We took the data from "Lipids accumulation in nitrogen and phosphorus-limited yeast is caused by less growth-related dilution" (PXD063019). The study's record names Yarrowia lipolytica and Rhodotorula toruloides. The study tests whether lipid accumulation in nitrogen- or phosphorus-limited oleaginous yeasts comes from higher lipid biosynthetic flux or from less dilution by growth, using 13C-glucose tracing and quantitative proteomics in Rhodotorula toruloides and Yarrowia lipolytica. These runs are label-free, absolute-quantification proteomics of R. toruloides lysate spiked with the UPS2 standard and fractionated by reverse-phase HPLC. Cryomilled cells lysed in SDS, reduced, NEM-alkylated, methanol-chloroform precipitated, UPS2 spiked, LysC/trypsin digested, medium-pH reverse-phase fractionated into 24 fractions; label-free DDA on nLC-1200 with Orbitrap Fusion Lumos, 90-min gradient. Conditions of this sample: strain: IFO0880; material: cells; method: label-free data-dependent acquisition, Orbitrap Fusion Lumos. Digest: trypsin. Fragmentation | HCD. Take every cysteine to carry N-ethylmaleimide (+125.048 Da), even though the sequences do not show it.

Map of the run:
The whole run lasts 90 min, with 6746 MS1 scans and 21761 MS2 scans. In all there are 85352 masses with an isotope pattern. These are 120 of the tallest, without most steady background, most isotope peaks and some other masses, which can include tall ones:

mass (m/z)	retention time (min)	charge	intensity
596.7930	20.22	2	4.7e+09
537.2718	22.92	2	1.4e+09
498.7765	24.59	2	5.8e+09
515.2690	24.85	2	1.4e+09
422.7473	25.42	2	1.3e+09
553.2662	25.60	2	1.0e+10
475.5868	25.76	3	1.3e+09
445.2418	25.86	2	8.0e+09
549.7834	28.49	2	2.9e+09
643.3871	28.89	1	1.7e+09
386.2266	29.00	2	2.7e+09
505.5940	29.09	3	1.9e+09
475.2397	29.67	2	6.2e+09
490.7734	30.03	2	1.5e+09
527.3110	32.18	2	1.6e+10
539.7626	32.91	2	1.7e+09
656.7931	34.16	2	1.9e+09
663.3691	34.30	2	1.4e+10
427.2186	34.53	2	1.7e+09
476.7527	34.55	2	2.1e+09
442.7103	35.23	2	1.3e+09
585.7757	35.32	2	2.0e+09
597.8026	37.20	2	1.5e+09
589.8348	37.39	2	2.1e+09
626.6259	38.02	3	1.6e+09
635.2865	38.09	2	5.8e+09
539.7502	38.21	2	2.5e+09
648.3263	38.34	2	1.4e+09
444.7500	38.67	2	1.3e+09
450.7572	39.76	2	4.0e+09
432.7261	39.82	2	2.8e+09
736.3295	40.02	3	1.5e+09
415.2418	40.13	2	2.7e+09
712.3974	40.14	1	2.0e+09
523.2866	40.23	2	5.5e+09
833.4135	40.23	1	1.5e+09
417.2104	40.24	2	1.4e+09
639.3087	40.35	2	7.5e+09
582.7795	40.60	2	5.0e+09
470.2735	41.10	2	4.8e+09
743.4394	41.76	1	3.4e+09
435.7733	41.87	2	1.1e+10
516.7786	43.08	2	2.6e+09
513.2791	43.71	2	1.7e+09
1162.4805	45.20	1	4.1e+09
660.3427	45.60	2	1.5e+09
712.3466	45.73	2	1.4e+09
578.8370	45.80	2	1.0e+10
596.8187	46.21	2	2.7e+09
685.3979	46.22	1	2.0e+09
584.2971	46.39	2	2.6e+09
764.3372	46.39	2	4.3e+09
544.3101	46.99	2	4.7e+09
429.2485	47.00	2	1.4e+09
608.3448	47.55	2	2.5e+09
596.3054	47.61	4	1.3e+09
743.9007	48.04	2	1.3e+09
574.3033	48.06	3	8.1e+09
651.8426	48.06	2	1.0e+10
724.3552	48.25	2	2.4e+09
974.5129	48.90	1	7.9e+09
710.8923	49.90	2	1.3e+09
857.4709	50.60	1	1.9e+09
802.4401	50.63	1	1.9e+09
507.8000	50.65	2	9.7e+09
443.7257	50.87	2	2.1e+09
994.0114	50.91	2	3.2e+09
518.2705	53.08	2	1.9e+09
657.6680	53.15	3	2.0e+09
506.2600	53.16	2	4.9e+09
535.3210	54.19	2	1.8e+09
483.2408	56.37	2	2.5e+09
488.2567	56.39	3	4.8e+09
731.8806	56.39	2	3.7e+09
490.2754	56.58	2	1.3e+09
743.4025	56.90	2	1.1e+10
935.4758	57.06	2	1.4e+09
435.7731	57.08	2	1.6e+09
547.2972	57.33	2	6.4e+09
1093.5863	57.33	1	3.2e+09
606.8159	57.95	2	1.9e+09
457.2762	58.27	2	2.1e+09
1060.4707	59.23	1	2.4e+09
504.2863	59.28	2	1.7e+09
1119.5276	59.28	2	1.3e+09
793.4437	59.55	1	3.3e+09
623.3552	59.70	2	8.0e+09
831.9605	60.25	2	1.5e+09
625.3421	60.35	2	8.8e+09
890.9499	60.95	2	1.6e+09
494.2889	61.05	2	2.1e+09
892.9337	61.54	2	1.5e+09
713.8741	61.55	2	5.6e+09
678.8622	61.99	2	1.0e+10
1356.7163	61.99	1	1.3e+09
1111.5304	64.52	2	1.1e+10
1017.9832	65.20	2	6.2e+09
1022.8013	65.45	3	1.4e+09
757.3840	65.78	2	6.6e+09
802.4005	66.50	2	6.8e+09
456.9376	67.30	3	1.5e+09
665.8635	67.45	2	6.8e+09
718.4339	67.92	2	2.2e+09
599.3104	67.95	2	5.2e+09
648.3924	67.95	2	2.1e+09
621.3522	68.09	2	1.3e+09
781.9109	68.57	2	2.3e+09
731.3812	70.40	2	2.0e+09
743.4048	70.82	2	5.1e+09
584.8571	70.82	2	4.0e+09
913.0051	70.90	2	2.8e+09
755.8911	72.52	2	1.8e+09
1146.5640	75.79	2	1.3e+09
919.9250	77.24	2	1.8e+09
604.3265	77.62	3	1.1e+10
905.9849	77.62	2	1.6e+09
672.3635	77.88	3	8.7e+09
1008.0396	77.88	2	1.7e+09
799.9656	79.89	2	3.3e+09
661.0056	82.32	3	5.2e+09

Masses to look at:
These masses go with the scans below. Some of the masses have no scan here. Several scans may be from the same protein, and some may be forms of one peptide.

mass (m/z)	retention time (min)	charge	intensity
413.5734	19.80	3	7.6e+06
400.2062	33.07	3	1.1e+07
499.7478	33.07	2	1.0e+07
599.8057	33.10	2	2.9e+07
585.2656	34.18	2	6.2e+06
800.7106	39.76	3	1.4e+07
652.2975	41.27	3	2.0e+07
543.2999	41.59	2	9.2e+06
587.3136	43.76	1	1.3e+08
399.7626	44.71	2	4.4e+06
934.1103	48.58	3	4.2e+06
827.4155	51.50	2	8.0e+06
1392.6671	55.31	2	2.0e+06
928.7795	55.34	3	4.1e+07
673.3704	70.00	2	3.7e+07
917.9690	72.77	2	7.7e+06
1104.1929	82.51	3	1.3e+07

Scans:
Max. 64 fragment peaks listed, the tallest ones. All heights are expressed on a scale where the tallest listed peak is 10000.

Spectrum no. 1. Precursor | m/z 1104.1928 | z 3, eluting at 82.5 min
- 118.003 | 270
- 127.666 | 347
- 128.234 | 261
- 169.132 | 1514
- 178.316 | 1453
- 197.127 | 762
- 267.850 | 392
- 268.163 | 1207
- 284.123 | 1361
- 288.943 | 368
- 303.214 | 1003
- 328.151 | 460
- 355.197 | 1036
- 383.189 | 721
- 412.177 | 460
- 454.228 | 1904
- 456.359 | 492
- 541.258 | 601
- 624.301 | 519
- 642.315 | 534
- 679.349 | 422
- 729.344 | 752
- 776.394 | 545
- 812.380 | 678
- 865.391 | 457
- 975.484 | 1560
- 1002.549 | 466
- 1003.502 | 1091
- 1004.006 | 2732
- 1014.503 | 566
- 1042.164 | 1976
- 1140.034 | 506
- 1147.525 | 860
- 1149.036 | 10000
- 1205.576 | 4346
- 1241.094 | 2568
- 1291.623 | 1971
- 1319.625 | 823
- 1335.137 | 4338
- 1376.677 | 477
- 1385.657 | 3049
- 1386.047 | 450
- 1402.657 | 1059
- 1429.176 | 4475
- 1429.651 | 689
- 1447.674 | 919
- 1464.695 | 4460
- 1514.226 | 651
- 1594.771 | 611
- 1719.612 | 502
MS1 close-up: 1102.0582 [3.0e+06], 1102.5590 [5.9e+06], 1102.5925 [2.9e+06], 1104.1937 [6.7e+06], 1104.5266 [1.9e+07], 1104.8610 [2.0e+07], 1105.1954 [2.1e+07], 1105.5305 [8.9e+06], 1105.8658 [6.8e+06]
First choice: ADPVASTSTALPTELDFFGATAGDGAAGTAEDRK
Estimated probability: 90%
Source protein: RNA helicase (FGENESH: predicted gene_15.40, A0A0K3CPJ3)
Matched peaks:
169.132	internal-PV-CO
197.127	internal-PV
268.163	internal-PVA
284.123	b3
303.214	y2
328.151	internal-PTE
355.197	a4
383.189	b4
454.228	b5
541.258	b6
624.301	b7-H2O
642.315	b7
729.344	b8
776.394	y7
812.380	b9-H2O
975.484	y10
1014.503	b11
1140.034	y23-H2O 2+
1147.525	y12
1149.036	y23 2+
1205.576	y24 2+
1241.094	y25 2+
1291.623	y26 2+
1319.625	y14
1335.137	y27 2+
1385.657	y28 2+
1429.176	y29 2+
1429.651	y16-H2O
1447.674	y16
1464.695	y30 2+
1514.226	y31 2+

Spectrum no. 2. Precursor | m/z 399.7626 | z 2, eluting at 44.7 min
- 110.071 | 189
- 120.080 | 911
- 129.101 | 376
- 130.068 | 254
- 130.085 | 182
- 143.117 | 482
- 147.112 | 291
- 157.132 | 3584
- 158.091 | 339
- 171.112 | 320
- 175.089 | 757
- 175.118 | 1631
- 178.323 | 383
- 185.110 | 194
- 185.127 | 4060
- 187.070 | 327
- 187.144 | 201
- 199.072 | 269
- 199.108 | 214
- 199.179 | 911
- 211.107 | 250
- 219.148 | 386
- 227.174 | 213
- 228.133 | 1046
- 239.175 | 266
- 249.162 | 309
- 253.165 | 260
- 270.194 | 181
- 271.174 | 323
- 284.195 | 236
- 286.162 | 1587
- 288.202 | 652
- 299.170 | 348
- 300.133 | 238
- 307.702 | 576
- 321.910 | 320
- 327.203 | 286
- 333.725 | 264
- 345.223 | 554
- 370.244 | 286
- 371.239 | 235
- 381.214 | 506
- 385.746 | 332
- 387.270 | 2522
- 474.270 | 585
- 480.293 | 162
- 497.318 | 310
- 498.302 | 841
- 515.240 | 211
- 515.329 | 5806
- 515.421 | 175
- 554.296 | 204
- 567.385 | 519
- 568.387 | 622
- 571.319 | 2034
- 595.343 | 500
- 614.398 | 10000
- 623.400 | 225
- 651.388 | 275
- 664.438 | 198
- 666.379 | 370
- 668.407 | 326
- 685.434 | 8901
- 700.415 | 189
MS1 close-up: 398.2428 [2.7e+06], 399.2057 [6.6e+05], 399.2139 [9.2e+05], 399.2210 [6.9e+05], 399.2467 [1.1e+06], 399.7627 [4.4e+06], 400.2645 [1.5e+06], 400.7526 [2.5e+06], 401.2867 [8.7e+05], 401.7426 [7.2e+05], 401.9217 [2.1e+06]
First choice: LAVQVLR
Estimated probability: 90%
Source protein: RNA helicase (FGENESH: predicted gene_15.40, A0A0K3CPJ3)
Matched peaks:
143.117	internal-AV-CO
157.132	a2
158.091	y1-NH3
171.112	internal-AV
175.118	y1
185.127	b2
228.133	internal-VQ
270.194	y2-H2O
271.174	y2-NH3
284.195	b3
288.202	y2
299.170	internal-AVQ
307.702	y5 2+
327.203	internal-VQV
370.244	y3-NH3
387.270	y3
497.318	y4-H2O
498.302	y4-NH3
515.329	y4
614.398	y5
668.407	y6-NH3
685.434	y6

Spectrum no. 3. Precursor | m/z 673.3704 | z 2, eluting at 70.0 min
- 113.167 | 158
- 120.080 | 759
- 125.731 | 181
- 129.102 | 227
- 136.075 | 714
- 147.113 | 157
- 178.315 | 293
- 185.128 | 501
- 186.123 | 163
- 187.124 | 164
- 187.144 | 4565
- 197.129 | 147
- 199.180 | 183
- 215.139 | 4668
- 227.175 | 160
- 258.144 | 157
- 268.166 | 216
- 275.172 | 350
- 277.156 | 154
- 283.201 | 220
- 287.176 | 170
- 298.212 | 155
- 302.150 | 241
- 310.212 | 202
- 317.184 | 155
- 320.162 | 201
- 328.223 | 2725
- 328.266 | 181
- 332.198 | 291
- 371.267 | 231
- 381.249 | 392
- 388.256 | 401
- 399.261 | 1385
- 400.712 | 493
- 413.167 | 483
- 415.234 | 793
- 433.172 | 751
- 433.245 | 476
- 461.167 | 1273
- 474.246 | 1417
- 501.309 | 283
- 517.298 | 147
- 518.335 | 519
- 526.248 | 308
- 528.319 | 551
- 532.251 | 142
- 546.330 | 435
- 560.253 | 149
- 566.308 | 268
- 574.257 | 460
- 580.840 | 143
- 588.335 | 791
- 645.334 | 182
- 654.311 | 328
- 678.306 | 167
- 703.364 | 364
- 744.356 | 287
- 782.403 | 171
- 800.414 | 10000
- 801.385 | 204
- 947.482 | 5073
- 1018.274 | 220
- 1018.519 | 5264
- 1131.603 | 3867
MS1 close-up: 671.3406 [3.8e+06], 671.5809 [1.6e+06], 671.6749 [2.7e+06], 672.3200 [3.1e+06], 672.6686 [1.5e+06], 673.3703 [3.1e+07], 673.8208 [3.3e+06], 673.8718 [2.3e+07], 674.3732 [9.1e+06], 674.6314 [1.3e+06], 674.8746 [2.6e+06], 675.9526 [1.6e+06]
First choice: TLLAFPDAEIQK
Estimated probability: 99%
Source protein: Armadillo-type fold (AAT19DRAFT_16480, A0A2T0A3L8)
Matched peaks:
120.080	imm(F)
129.102	y1-H2O
147.113	y1
185.128	internal-LA
187.144	a2
197.129	b2-H2O
199.180	internal-LL-CO
215.139	b2
227.175	internal-LL
258.144	y2-NH3
275.172	y2
298.212	internal-LLA
310.212	b3-H2O
328.223	b3
332.198	internal-LAF
371.267	a4
381.249	b4-H2O
388.256	y3
399.261	b4
400.712	y7 2+
413.167	internal-PDAE
474.246	y8 2+
517.298	y4
518.335	a5
526.248	internal-PDAEI
528.319	b5-H2O
546.330	b5
566.308	y10 2+
588.335	y5
654.311	internal-PDAEIQ
703.364	y6
782.403	y7-H2O
800.414	y7
947.482	y8
1018.519	y9
1131.603	y10

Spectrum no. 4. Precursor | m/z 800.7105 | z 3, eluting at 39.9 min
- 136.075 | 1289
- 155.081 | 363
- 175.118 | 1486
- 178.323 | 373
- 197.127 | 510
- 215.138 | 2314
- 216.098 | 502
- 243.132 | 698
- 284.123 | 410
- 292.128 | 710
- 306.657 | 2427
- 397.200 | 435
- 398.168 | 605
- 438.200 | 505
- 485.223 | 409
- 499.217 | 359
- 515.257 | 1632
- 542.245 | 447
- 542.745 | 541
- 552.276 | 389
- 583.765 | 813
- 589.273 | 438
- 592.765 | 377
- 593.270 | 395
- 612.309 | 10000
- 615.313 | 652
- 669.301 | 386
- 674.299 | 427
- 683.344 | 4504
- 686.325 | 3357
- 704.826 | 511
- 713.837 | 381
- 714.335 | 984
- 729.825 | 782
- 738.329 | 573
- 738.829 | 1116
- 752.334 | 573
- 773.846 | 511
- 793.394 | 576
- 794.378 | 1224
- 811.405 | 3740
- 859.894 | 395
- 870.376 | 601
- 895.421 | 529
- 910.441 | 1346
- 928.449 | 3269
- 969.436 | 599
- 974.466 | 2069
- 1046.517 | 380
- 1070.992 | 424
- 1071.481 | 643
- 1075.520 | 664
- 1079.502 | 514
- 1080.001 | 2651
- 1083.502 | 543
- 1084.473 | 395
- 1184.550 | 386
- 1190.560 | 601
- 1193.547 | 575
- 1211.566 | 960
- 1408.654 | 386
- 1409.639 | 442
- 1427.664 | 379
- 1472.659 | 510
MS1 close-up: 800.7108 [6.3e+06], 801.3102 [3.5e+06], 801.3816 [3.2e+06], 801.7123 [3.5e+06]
First choice: ELPPRGYDPGENTYQAPPQDR
Estimated probability: 99%
Source protein: Aconitate hydratase, mitochondrial (RHTO0S_03e11430g, A0A061AM03)
Matched peaks:
136.075	imm(Y)
155.081	internal-PG
175.118	y1
215.138	a2
216.098	internal-NT
243.132	b2
284.123	internal-PGE
292.128	internal-YQ
306.657	y5 2+
397.200	y7-H2O 2+
398.168	internal-PGEN
438.200	internal-PPQD
499.217	internal-PGENT
515.257	y4
589.273	internal-PRGYD
612.309	y5
683.344	y6
686.325	internal-PPRGYD
704.826	b13-H2O 2+
713.837	b13 2+
793.394	y7-H2O
794.378	y7-NH3
811.405	y7
910.441	b8-H2O
928.449	b8
974.466	y8
1070.992	y19-NH3 2+
1075.520	y9
1079.502	y19 2+
1193.547	b11-H2O
1211.566	b11
1408.654	b13-H2O
1409.639	b13-NH3
1472.659	y13

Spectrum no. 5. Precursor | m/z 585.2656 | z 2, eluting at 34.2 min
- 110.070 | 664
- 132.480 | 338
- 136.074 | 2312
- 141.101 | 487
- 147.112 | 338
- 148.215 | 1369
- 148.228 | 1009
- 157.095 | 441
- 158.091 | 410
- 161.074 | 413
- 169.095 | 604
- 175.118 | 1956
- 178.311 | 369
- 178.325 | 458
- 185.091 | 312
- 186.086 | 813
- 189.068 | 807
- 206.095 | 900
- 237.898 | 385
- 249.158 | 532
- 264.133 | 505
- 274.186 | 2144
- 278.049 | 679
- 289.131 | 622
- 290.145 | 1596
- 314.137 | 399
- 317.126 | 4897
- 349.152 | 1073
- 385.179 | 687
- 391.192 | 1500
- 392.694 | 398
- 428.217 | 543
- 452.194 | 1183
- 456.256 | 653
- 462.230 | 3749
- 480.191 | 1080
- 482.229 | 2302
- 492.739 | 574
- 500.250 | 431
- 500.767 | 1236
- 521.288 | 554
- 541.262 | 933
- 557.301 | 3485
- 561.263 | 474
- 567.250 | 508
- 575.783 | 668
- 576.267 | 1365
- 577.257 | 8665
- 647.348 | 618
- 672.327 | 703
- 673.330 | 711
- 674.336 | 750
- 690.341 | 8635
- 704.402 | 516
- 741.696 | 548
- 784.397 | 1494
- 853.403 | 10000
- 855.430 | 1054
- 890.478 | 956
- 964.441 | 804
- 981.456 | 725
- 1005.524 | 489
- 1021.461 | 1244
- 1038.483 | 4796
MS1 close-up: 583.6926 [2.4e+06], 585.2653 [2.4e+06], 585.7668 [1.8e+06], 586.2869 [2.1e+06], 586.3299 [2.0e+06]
First choice: MGQYLDATN[Deamidated]R
Estimated probability: 99%
Source protein: Aconitate hydratase, mitochondrial (RHTO0S_03e11430g, A0A061AM03)
Matched peaks:
136.074	imm(Y)
158.091	y1-NH3
161.074	a2
175.118	y1
186.086	internal-GQ
189.068	b2
289.131	y5 2+
290.145	y2
317.126	b3
349.152	internal-GQY
391.192	y3
452.194	a4
462.230	y4
480.191	b4
482.229	y8-H2O 2+
577.257	y5
672.327	y6-H2O
690.341	y6
853.403	y7
964.441	y8-NH3
981.456	y8
1021.461	y9-NH3
1038.483	y9

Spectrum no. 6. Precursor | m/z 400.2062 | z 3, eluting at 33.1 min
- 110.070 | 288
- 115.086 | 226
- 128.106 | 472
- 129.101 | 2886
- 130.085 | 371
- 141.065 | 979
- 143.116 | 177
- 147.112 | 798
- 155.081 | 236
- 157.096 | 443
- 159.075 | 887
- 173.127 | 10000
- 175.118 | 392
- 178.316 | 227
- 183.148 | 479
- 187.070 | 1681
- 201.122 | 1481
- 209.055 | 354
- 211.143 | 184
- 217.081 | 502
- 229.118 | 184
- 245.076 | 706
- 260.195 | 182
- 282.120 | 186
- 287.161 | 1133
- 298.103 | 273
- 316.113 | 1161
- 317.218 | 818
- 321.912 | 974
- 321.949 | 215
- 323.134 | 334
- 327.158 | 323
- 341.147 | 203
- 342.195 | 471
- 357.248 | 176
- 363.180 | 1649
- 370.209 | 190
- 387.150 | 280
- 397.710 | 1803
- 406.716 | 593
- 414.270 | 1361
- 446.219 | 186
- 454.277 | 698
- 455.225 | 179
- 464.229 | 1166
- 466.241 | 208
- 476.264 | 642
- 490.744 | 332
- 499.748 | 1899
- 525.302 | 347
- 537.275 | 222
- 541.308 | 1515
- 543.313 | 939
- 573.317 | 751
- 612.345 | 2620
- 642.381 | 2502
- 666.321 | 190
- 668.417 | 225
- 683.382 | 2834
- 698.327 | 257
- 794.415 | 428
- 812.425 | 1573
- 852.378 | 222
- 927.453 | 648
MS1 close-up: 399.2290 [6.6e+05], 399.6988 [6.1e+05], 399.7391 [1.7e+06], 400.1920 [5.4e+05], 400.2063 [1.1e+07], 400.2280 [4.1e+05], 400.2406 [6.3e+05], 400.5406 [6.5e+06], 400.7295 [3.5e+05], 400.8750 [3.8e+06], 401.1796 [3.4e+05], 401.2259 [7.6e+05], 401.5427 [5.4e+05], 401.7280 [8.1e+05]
First choice: SIADEAASHGLK
Estimated probability: 99%
Source protein: Aconitate hydratase, mitochondrial (RHTO0S_03e11430g, A0A061AM03)
Matched peaks:
110.070	imm(H)
129.101	y1-H2O
130.085	y1-NH3
141.065	internal-AS-H2O
147.112	y1
159.075	internal-AS
173.127	a2
187.070	internal-AD
201.122	b2
217.081	internal-DE-CO
245.076	internal-DE
260.195	y2
282.120	internal-SHG
298.103	internal-ADE-H2O
316.113	internal-ADE
317.218	y3
342.195	y7 2+
387.150	internal-ADEA
397.710	y8-H2O 2+
406.716	y8 2+
454.277	y4
455.225	y9-H2O 2+
464.229	y9 2+
490.744	y10-H2O 2+
499.748	y10 2+
541.308	y5
612.345	y6
683.382	y7
794.415	y8-H2O
812.425	y8
927.453	y9

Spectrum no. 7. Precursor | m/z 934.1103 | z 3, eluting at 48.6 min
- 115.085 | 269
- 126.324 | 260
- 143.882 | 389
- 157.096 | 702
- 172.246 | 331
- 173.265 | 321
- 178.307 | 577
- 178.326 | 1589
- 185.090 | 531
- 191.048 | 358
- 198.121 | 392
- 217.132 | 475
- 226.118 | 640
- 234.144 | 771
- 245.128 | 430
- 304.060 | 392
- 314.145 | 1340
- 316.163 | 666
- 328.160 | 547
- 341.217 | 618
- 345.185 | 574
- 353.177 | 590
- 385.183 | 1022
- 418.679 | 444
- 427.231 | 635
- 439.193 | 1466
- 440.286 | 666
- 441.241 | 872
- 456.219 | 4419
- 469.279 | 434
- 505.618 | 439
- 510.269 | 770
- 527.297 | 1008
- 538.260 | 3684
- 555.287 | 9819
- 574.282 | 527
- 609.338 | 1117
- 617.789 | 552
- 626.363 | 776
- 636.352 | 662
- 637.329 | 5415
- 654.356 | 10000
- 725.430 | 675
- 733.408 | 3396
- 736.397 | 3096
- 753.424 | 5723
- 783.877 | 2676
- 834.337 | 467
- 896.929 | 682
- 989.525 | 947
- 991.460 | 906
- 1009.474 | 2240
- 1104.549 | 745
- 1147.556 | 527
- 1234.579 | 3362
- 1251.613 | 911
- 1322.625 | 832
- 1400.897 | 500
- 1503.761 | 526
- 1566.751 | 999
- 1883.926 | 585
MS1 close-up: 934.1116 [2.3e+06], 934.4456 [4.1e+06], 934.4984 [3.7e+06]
First choice: SPPAPHSATYPQPFAM[Oxidation]DQQPSTTLSK
Estimated probability: 90%
Source protein: RHTO0S01e03246g1_1 (RHTO0S_01e03246g, A0A061AJX2)
Matched peaks:
157.096	a2
185.090	b2
234.144	y2
316.163	internal-PFA
353.177	b4
617.789	b12 2+
636.352	y6
733.408	y7
783.877	y14 2+
989.525	y9
991.460	b10-H2O
1009.474	b10
1104.549	y10
1234.579	b12
1322.625	y12
1566.751	y14

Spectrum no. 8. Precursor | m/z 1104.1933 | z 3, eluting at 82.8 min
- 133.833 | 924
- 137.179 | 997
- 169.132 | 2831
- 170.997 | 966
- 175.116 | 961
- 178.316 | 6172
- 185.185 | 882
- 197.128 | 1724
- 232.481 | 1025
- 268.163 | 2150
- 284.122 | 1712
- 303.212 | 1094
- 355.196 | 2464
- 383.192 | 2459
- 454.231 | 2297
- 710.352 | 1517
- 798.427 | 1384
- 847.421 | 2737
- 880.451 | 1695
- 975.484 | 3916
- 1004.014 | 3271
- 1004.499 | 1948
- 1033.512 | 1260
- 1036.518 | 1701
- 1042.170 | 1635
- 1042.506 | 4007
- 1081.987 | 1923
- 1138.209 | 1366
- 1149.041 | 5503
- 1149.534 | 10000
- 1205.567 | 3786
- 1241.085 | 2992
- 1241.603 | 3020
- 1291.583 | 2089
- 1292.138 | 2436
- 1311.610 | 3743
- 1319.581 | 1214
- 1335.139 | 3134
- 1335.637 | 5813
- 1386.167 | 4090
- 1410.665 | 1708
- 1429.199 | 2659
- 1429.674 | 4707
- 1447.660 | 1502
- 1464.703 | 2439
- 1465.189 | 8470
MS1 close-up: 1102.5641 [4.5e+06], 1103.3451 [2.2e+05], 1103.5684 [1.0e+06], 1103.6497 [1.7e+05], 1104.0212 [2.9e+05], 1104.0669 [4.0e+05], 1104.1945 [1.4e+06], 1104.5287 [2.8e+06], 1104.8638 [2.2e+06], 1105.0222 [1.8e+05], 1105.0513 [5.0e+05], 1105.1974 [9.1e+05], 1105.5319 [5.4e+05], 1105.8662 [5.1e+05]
The same precursor as scan 1 and at about the same time. The peaks in common include that scan's y10, y16, y23 2+, y24 2+, y25 2+, y27 2+, y29 2+ and y30 2+.
First choice: ADPVASTSTALPTELDFFGATAGDGAAGTAEDRK
Estimated probability: 90%
Source protein: RNA helicase (FGENESH: predicted gene_15.40, A0A0K3CPJ3)
Matched peaks:
268.163	internal-PVA
284.122	b3
303.212	y2
355.196	a4
383.192	b4
454.231	b5
847.421	y8
975.484	y10
1042.170	y32 3+
1042.506	y32 3+ 13C
1149.041	y23 2+
1149.534	y23 2+ 13C
1205.567	y24 2+
1241.085	y25 2+
1335.139	y27 2+
1335.637	y27 2+ 13C
1429.199	y29 2+
1429.674	y16-H2O
1447.660	y16
1464.703	y30 2+

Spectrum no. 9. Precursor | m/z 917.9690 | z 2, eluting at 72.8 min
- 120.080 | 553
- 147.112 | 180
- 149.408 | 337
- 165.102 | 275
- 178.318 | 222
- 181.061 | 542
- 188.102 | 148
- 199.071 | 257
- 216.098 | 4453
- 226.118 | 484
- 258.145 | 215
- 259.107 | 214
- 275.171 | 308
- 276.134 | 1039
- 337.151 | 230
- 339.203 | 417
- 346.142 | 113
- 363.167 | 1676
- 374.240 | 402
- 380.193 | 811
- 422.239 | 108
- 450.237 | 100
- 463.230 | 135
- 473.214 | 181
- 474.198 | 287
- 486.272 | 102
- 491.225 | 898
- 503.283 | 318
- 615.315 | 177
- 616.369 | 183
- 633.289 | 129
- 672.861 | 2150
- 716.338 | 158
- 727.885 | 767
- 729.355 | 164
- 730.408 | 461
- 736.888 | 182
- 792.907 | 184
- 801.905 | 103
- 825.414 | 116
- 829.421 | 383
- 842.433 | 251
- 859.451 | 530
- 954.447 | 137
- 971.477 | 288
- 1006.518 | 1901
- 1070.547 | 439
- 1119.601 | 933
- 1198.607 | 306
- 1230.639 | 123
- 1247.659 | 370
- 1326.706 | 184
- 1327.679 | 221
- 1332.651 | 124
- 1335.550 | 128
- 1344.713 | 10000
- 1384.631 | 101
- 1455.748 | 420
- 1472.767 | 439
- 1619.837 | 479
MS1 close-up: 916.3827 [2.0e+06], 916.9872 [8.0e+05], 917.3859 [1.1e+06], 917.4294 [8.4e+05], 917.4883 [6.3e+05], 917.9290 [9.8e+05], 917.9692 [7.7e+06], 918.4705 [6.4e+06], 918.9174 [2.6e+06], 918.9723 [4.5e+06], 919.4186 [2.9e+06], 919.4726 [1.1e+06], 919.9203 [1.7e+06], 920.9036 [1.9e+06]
First choice: SQFQPQIFENLEVQK
Estimated probability: 99%
Source protein: RNA polymerase II transcription factor B subunit 3 (Rt10032_c17g5935, A0A511KNF9)
Matched peaks:
120.080	imm(F)
147.112	y1
188.102	a2
199.071	b2-NH3
216.098	b2
226.118	internal-QP
258.145	y2-NH3
275.171	y2
276.134	internal-QF
339.203	internal-PQI
346.142	b3-NH3
363.167	b3
374.240	y3
463.230	a4
473.214	b4-H2O
474.198	b4-NH3
486.272	internal-PQIF
491.225	b4
503.283	y4
615.315	internal-PQIFE
616.369	y5
672.861	y11 2+
716.338	b6
727.885	y12-H2O 2+
729.355	internal-PQIFEN
730.408	y6
736.888	y12 2+
801.905	y13-NH3 2+
829.421	b7
842.433	y7-NH3
859.451	y7
1006.518	y8
1119.601	y9
1230.639	y10-NH3
1247.659	y10
1326.706	y11-H2O
1327.679	y11-NH3
1332.651	b11
1344.713	y11
1455.748	y12-NH3
1472.767	y12
1619.837	y13

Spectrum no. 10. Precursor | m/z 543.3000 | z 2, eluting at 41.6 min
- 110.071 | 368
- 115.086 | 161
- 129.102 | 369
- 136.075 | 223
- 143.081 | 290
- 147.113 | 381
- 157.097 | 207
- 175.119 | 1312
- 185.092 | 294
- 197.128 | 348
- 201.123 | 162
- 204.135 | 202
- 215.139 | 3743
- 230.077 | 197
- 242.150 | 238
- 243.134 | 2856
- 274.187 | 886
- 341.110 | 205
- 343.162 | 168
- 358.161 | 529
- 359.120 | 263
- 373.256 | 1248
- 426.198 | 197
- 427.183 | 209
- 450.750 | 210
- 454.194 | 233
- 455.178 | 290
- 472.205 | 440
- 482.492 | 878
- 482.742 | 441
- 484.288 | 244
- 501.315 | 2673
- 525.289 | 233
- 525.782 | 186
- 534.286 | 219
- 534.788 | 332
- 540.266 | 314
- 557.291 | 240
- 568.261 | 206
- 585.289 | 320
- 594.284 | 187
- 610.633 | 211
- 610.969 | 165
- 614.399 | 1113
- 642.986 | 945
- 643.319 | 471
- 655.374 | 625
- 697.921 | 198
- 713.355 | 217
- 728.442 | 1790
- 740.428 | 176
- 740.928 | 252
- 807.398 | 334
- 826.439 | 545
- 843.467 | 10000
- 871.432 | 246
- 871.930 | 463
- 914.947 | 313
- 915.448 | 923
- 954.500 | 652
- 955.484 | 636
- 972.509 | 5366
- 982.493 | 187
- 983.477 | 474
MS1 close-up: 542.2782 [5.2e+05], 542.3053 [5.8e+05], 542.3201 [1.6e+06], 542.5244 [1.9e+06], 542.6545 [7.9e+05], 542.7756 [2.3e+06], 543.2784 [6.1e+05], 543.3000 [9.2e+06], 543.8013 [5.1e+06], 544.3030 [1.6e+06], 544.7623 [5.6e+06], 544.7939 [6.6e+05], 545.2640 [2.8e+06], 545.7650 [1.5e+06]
First choice: IEDNLQVVR
Estimated probability: 99%
Source protein: Aconitate hydratase, mitochondrial (RHTO0S_03e11430g, A0A061AM03)
Matched peaks:
175.119	y1
215.139	a2
230.077	internal-DN
242.150	internal-LQ
243.134	b2
274.187	y2
341.110	internal-EDN-H2O
343.162	internal-DNL
358.161	b3
359.120	internal-EDN
373.256	y3
454.194	b4-H2O
455.178	b4-NH3
472.205	b4
484.288	y4-NH3
501.315	y4
534.788	prec-NH3 2+
557.291	a5
568.261	b5-NH3
585.289	b5
614.399	y5
728.442	y6
826.439	y7-NH3
843.467	y7
954.500	y8-H2O
955.484	y8-NH3
972.509	y8

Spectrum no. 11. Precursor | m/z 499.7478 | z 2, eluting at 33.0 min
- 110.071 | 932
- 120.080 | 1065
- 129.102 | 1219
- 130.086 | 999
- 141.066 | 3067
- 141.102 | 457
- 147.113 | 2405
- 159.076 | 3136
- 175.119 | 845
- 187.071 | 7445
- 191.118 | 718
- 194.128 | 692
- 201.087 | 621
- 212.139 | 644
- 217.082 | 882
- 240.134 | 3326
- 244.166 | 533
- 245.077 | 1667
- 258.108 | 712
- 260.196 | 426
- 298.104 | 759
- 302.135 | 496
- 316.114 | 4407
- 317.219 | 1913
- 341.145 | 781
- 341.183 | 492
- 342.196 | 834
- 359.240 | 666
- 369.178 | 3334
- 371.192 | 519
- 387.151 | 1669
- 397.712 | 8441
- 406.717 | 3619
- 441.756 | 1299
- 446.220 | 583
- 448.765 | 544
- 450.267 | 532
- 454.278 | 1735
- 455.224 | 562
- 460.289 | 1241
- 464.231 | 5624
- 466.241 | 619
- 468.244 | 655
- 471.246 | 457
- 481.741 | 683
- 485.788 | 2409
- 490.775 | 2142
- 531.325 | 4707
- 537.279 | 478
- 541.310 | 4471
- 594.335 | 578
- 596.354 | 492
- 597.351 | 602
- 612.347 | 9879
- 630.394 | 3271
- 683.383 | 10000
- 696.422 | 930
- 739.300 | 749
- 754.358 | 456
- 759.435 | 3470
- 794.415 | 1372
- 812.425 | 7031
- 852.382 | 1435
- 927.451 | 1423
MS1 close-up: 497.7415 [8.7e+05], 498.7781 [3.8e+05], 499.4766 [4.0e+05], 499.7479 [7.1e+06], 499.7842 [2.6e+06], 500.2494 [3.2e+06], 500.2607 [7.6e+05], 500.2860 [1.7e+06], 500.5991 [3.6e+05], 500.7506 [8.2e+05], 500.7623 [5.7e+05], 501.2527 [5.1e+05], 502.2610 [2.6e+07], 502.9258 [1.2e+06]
Relative to scan 6, this peptide measures about 200.12 Da lighter. The two peak together, so the shorter may have broken off the longer in the ion source. Recurring here: scan 6's y5, y6, y7, y7 2+, y8, y8 2+, y9 and y9 2+.
First choice: ADEAASHGLK
Estimated probability: 99%
Source protein: Aconitate hydratase, mitochondrial (RHTO0S_03e11430g, A0A061AM03)
Matched peaks:
110.071	imm(H)
129.102	y1-H2O
130.086	y1-NH3
147.113	y1
159.076	a2
187.071	b2
201.087	internal-EA
217.082	internal-DE-CO
245.077	internal-DE
260.196	y2
298.104	b3-H2O
316.114	b3
317.219	y3
342.196	y7 2+
387.151	b4
397.712	y8-H2O 2+
406.717	y8 2+
454.278	y4
455.224	y9-H2O 2+
464.231	y9 2+
541.310	y5
594.335	y6-H2O
612.347	y6
683.383	y7
739.300	b8
794.415	y8-H2O
812.425	y8
852.382	b9
927.451	y9

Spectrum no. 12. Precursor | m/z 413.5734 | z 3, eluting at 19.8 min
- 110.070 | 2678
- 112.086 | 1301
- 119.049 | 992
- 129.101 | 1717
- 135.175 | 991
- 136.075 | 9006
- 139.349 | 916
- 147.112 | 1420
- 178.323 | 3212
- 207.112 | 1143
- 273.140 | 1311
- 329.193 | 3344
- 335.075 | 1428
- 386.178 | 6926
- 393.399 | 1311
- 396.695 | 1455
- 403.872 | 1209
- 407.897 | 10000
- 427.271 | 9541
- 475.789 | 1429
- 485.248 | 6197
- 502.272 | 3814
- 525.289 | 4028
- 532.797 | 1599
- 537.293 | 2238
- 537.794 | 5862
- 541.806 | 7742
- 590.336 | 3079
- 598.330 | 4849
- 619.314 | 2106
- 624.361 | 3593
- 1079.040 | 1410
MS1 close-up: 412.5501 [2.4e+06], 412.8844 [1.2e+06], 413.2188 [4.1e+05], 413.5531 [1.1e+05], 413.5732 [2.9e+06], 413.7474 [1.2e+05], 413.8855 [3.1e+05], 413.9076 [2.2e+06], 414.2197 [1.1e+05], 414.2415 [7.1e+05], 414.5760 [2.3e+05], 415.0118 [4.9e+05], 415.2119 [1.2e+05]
First choice: RGGDVIVGRPGR
Estimated probability: 98%
Source protein: BY PROTMAP: gi|472580375|gb|EMS18182.1| telomeric DNA binding protein [Rhodosporidium toruloides NP11] gi|647402902|emb|CDR49088.1| RHTO0S23e00386g1_1 [Rhodosporidium toruloides] (FGENESH: predicted gene_5.179, A0A0K3CD09)
Matched peaks:
112.086	imm(R-NH3)
329.193	y3
386.178	b4
407.897	prec-NH3 3+
427.271	y8 2+
485.248	b5
525.289	y5-NH3
532.797	b11 2+
541.806	y11 2+
598.330	b6
624.361	y6-NH3

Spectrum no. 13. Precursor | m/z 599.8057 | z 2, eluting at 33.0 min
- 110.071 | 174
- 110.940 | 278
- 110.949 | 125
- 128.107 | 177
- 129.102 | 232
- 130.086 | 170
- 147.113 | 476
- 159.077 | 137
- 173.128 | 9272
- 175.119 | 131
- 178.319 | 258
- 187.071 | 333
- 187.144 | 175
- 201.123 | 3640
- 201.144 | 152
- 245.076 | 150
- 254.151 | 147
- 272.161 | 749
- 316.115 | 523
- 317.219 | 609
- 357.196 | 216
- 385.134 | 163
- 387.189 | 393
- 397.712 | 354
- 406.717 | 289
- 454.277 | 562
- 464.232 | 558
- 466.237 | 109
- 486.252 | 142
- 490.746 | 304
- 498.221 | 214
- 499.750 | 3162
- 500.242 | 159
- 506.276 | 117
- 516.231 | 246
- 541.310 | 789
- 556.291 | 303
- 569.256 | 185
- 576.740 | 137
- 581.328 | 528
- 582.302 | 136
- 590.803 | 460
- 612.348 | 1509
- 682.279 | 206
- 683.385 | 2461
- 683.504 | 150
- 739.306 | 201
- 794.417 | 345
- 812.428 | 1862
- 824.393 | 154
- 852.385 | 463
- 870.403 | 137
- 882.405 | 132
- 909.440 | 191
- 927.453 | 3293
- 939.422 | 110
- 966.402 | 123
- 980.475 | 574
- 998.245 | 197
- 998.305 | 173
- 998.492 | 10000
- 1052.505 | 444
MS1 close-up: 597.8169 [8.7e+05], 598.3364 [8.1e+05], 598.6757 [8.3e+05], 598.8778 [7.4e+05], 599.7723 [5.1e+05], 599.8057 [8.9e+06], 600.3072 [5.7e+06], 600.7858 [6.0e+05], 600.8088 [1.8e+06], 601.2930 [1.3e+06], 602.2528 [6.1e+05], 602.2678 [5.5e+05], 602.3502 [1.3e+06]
Same neutral mass as scan 6, at another charge and at about the same time. The peaks in common include that scan's y5, y6, y7, y8, y8 2+, y9, y9 2+ and y10 2+.
First choice: SIADEAASHGLK
Estimated probability: 99%
Source protein: Aconitate hydratase, mitochondrial (RHTO0S_03e11430g, A0A061AM03)
Matched peaks:
110.071	imm(H)
129.102	y1-H2O
130.086	y1-NH3
147.113	y1
159.077	internal-AS
173.128	a2
187.071	internal-AD
201.123	b2
245.076	internal-DE
254.151	b3-H2O
272.161	b3
316.115	internal-ADE
317.219	y3
387.189	b4
397.712	y8-H2O 2+
406.717	y8 2+
454.277	y4
464.232	y9 2+
490.746	y10-H2O 2+
498.221	b5-H2O
499.750	y10 2+
516.231	b5
541.310	y5
556.291	y11 2+
569.256	b6-H2O
590.803	prec-H2O 2+
612.348	y6
683.385	y7
794.417	y8-H2O
812.428	y8
882.405	b9
909.440	y9-H2O
927.453	y9
939.422	b10
980.475	y10-H2O
998.492	y10
1052.505	b11

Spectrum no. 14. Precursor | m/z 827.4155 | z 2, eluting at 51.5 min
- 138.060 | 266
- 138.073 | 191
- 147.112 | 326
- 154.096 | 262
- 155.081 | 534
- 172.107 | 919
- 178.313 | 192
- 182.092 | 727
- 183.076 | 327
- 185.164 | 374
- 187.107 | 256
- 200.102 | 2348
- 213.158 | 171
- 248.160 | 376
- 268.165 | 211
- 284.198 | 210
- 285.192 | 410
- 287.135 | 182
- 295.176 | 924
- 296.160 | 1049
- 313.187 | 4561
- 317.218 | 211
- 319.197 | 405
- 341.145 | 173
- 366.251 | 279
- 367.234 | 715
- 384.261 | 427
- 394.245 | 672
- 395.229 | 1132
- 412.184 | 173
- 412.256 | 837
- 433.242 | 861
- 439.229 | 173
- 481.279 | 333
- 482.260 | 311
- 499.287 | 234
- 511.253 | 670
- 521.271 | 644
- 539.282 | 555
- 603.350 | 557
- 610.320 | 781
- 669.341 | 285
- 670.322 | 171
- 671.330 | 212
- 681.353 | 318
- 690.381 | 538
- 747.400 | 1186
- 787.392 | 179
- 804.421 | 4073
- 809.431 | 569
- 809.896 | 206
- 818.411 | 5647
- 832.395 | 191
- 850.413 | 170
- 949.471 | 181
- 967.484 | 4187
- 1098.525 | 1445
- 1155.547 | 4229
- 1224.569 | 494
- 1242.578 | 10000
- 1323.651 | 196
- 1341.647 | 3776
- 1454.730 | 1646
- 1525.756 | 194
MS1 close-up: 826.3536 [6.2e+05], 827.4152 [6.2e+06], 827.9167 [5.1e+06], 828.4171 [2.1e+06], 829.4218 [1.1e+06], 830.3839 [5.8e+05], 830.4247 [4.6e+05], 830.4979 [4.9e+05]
First choice: QALVSGMYGGSGLNATK
Estimated probability: 99%
Source protein: SNF2 family DNA-dependent ATPase (AAT19DRAFT_14315, A0A2T0ABB4)
Matched peaks:
147.112	y1
172.107	a2
182.092	b2-H2O
183.076	b2-NH3
185.164	internal-LV-CO
187.107	internal-VS
200.102	b2
213.158	internal-LV
248.160	y2
284.198	internal-ALV
285.192	a3
287.135	internal-NAT
295.176	b3-H2O
296.160	b3-NH3
313.187	b3
319.197	y3
384.261	a4
394.245	b4-H2O
395.229	b4-NH3
412.256	b4
433.242	y4
481.279	b5-H2O
482.260	b5-NH3
499.287	b5
539.282	b6-NH3
603.350	y6
669.341	b7-H2O
670.322	b7-NH3
671.330	y14 2+
690.381	y7
747.400	y8
787.392	y9-NH3
804.421	y9
818.411	prec-H2O 2+
832.395	b8-H2O
850.413	b8
949.471	y10-H2O
967.484	y10
1098.525	y11
1155.547	y12
1224.569	y13-H2O
1242.578	y13
1341.647	y14
1454.730	y15
1525.756	y16

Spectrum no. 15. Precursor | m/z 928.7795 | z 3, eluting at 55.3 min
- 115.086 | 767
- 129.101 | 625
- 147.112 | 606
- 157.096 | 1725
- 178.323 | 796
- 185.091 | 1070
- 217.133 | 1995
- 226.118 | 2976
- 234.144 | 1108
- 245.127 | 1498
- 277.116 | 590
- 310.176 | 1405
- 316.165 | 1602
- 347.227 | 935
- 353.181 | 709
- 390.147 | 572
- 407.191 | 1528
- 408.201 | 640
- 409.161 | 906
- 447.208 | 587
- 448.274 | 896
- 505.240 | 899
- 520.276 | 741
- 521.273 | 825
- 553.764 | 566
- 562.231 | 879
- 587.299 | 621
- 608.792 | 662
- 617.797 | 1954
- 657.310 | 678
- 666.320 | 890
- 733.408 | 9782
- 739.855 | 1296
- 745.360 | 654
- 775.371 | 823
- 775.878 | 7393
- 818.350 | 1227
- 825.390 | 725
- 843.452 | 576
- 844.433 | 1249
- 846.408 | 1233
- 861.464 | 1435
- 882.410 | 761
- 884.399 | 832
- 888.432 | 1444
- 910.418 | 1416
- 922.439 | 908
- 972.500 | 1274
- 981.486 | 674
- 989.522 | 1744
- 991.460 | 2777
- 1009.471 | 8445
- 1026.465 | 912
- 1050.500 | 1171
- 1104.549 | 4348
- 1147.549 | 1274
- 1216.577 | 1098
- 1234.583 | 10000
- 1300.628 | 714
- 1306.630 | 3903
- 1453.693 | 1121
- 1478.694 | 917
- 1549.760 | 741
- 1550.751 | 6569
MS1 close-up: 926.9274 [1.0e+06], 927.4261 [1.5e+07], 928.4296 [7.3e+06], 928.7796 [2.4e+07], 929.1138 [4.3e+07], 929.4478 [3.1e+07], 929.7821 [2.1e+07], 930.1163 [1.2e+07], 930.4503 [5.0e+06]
Relative to scan 7, the neutral mass is about 15.99 Da lighter. Shared peaks include scan 7's b4, b10, b12, b12 2+, y2, y7, y9 and y10. Shifted by that mass, divided by the ion's charge: scan 7's y12 to 1306.630, y14 to 1550.751, y14 2+ to 775.878.
First choice: SPPAPHSATYPQPFAMDQQPSTTLSK
Estimated probability: 99%
Source protein: RHTO0S01e03246g1_1 (RHTO0S_01e03246g, A0A061AJX2)
Matched peaks:
129.101	y1-H2O
147.112	y1
157.096	a2
185.091	b2
217.133	internal-PF-CO
226.118	internal-PQ
234.144	y2
245.127	internal-PF
316.165	internal-PFA
347.227	y3
353.181	b4
447.208	internal-PFAM
448.274	y4
505.240	b10 2+
553.764	b11 2+
562.231	internal-PFAMD
587.299	internal-PSTTLS
608.792	b12-H2O 2+
617.797	b12 2+
657.310	b13-H2O 2+
666.320	b13 2+
733.408	y7
739.855	b14 2+
745.360	b8
775.371	b15 2+
775.878	y14 2+
843.452	y8-H2O
844.433	y8-NH3
846.408	b9
861.464	y8
888.432	y16 2+
972.500	y9-NH3
989.522	y9
991.460	b10-H2O
1009.471	b10
1026.465	b19 2+
1104.549	y10
1216.577	y22 2+
1234.583	b12
1300.628	y24 2+
1306.630	y12
1453.693	y13
1478.694	b14
1550.751	y14

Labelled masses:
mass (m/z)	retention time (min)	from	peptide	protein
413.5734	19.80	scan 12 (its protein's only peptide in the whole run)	RGGDVIVGRPGR	BY PROTMAP: gi|472580375|gb|EMS18182.1| telomeric DNA binding protein [Rhodosporidium toruloides NP11] gi|647402902|emb|CDR49088.1| RHTO0S23e00386g1_1 [Rhodosporidium toruloides] (A0A0K3CD09) (rests on one peptide)
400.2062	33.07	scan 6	SIADEAASHGLK	Aconitate hydratase, mitochondrial (A0A061AM03)
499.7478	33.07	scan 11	ADEAASHGLK	Aconitate hydratase, mitochondrial (A0A061AM03)
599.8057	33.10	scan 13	SIADEAASHGLK	Aconitate hydratase, mitochondrial (A0A061AM03)
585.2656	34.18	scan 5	MGQYLDATN[Deamidated]R	Aconitate hydratase, mitochondrial (A0A061AM03)
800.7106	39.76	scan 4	ELPPRGYDPGENTYQAPPQDR	Aconitate hydratase, mitochondrial (A0A061AM03)
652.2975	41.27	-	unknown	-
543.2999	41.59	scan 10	IEDNLQVVR	Aconitate hydratase, mitochondrial (A0A061AM03)
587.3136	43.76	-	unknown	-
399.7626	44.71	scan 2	LAVQVLR	RNA helicase (A0A0K3CPJ3)
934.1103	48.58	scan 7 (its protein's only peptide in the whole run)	SPPAPHSATYPQPFAM[Oxidation]DQQPSTTLSK	RHTO0S01e03246g1_1 (A0A061AJX2) (rests on one peptide)
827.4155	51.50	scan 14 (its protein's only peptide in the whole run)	QALVSGMYGGSGLNATK	SNF2 family DNA-dependent ATPase (A0A2T0ABB4) (rests on one peptide)
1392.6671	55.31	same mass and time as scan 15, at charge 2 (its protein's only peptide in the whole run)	SPPAPHSATYPQPFAMDQQPSTTLSK	RHTO0S01e03246g1_1 (A0A061AJX2) (rests on one peptide)
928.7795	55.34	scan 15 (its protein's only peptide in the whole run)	SPPAPHSATYPQPFAMDQQPSTTLSK	RHTO0S01e03246g1_1 (A0A061AJX2) (rests on one peptide)
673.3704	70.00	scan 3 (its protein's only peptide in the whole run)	TLLAFPDAEIQK	Armadillo-type fold (A0A2T0A3L8) (rests on one peptide)
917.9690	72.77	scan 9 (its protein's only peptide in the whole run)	SQFQPQIFENLEVQK	RNA polymerase II transcription factor B subunit 3 (A0A511KNF9) (rests on one peptide)
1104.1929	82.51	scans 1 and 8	ADPVASTSTALPTELDFFGATAGDGAAGTAEDRK	RNA helicase (A0A0K3CPJ3)

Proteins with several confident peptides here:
- Scans 1, 2 and 8: 2 peptides of RNA helicase (FGENESH: predicted gene_15.40, A0A0K3CPJ3). These scans cover residues 30-63 and 211-217 of its 650 residues.
- Scans 4, 5, 6, 10, 11 and 13: 5 peptides of Aconitate hydratase, mitochondrial (RHTO0S_03e11430g, A0A061AM03). These scans cover residues 50-58, 305-314, 400-411 and 533-553 of its 783 residues.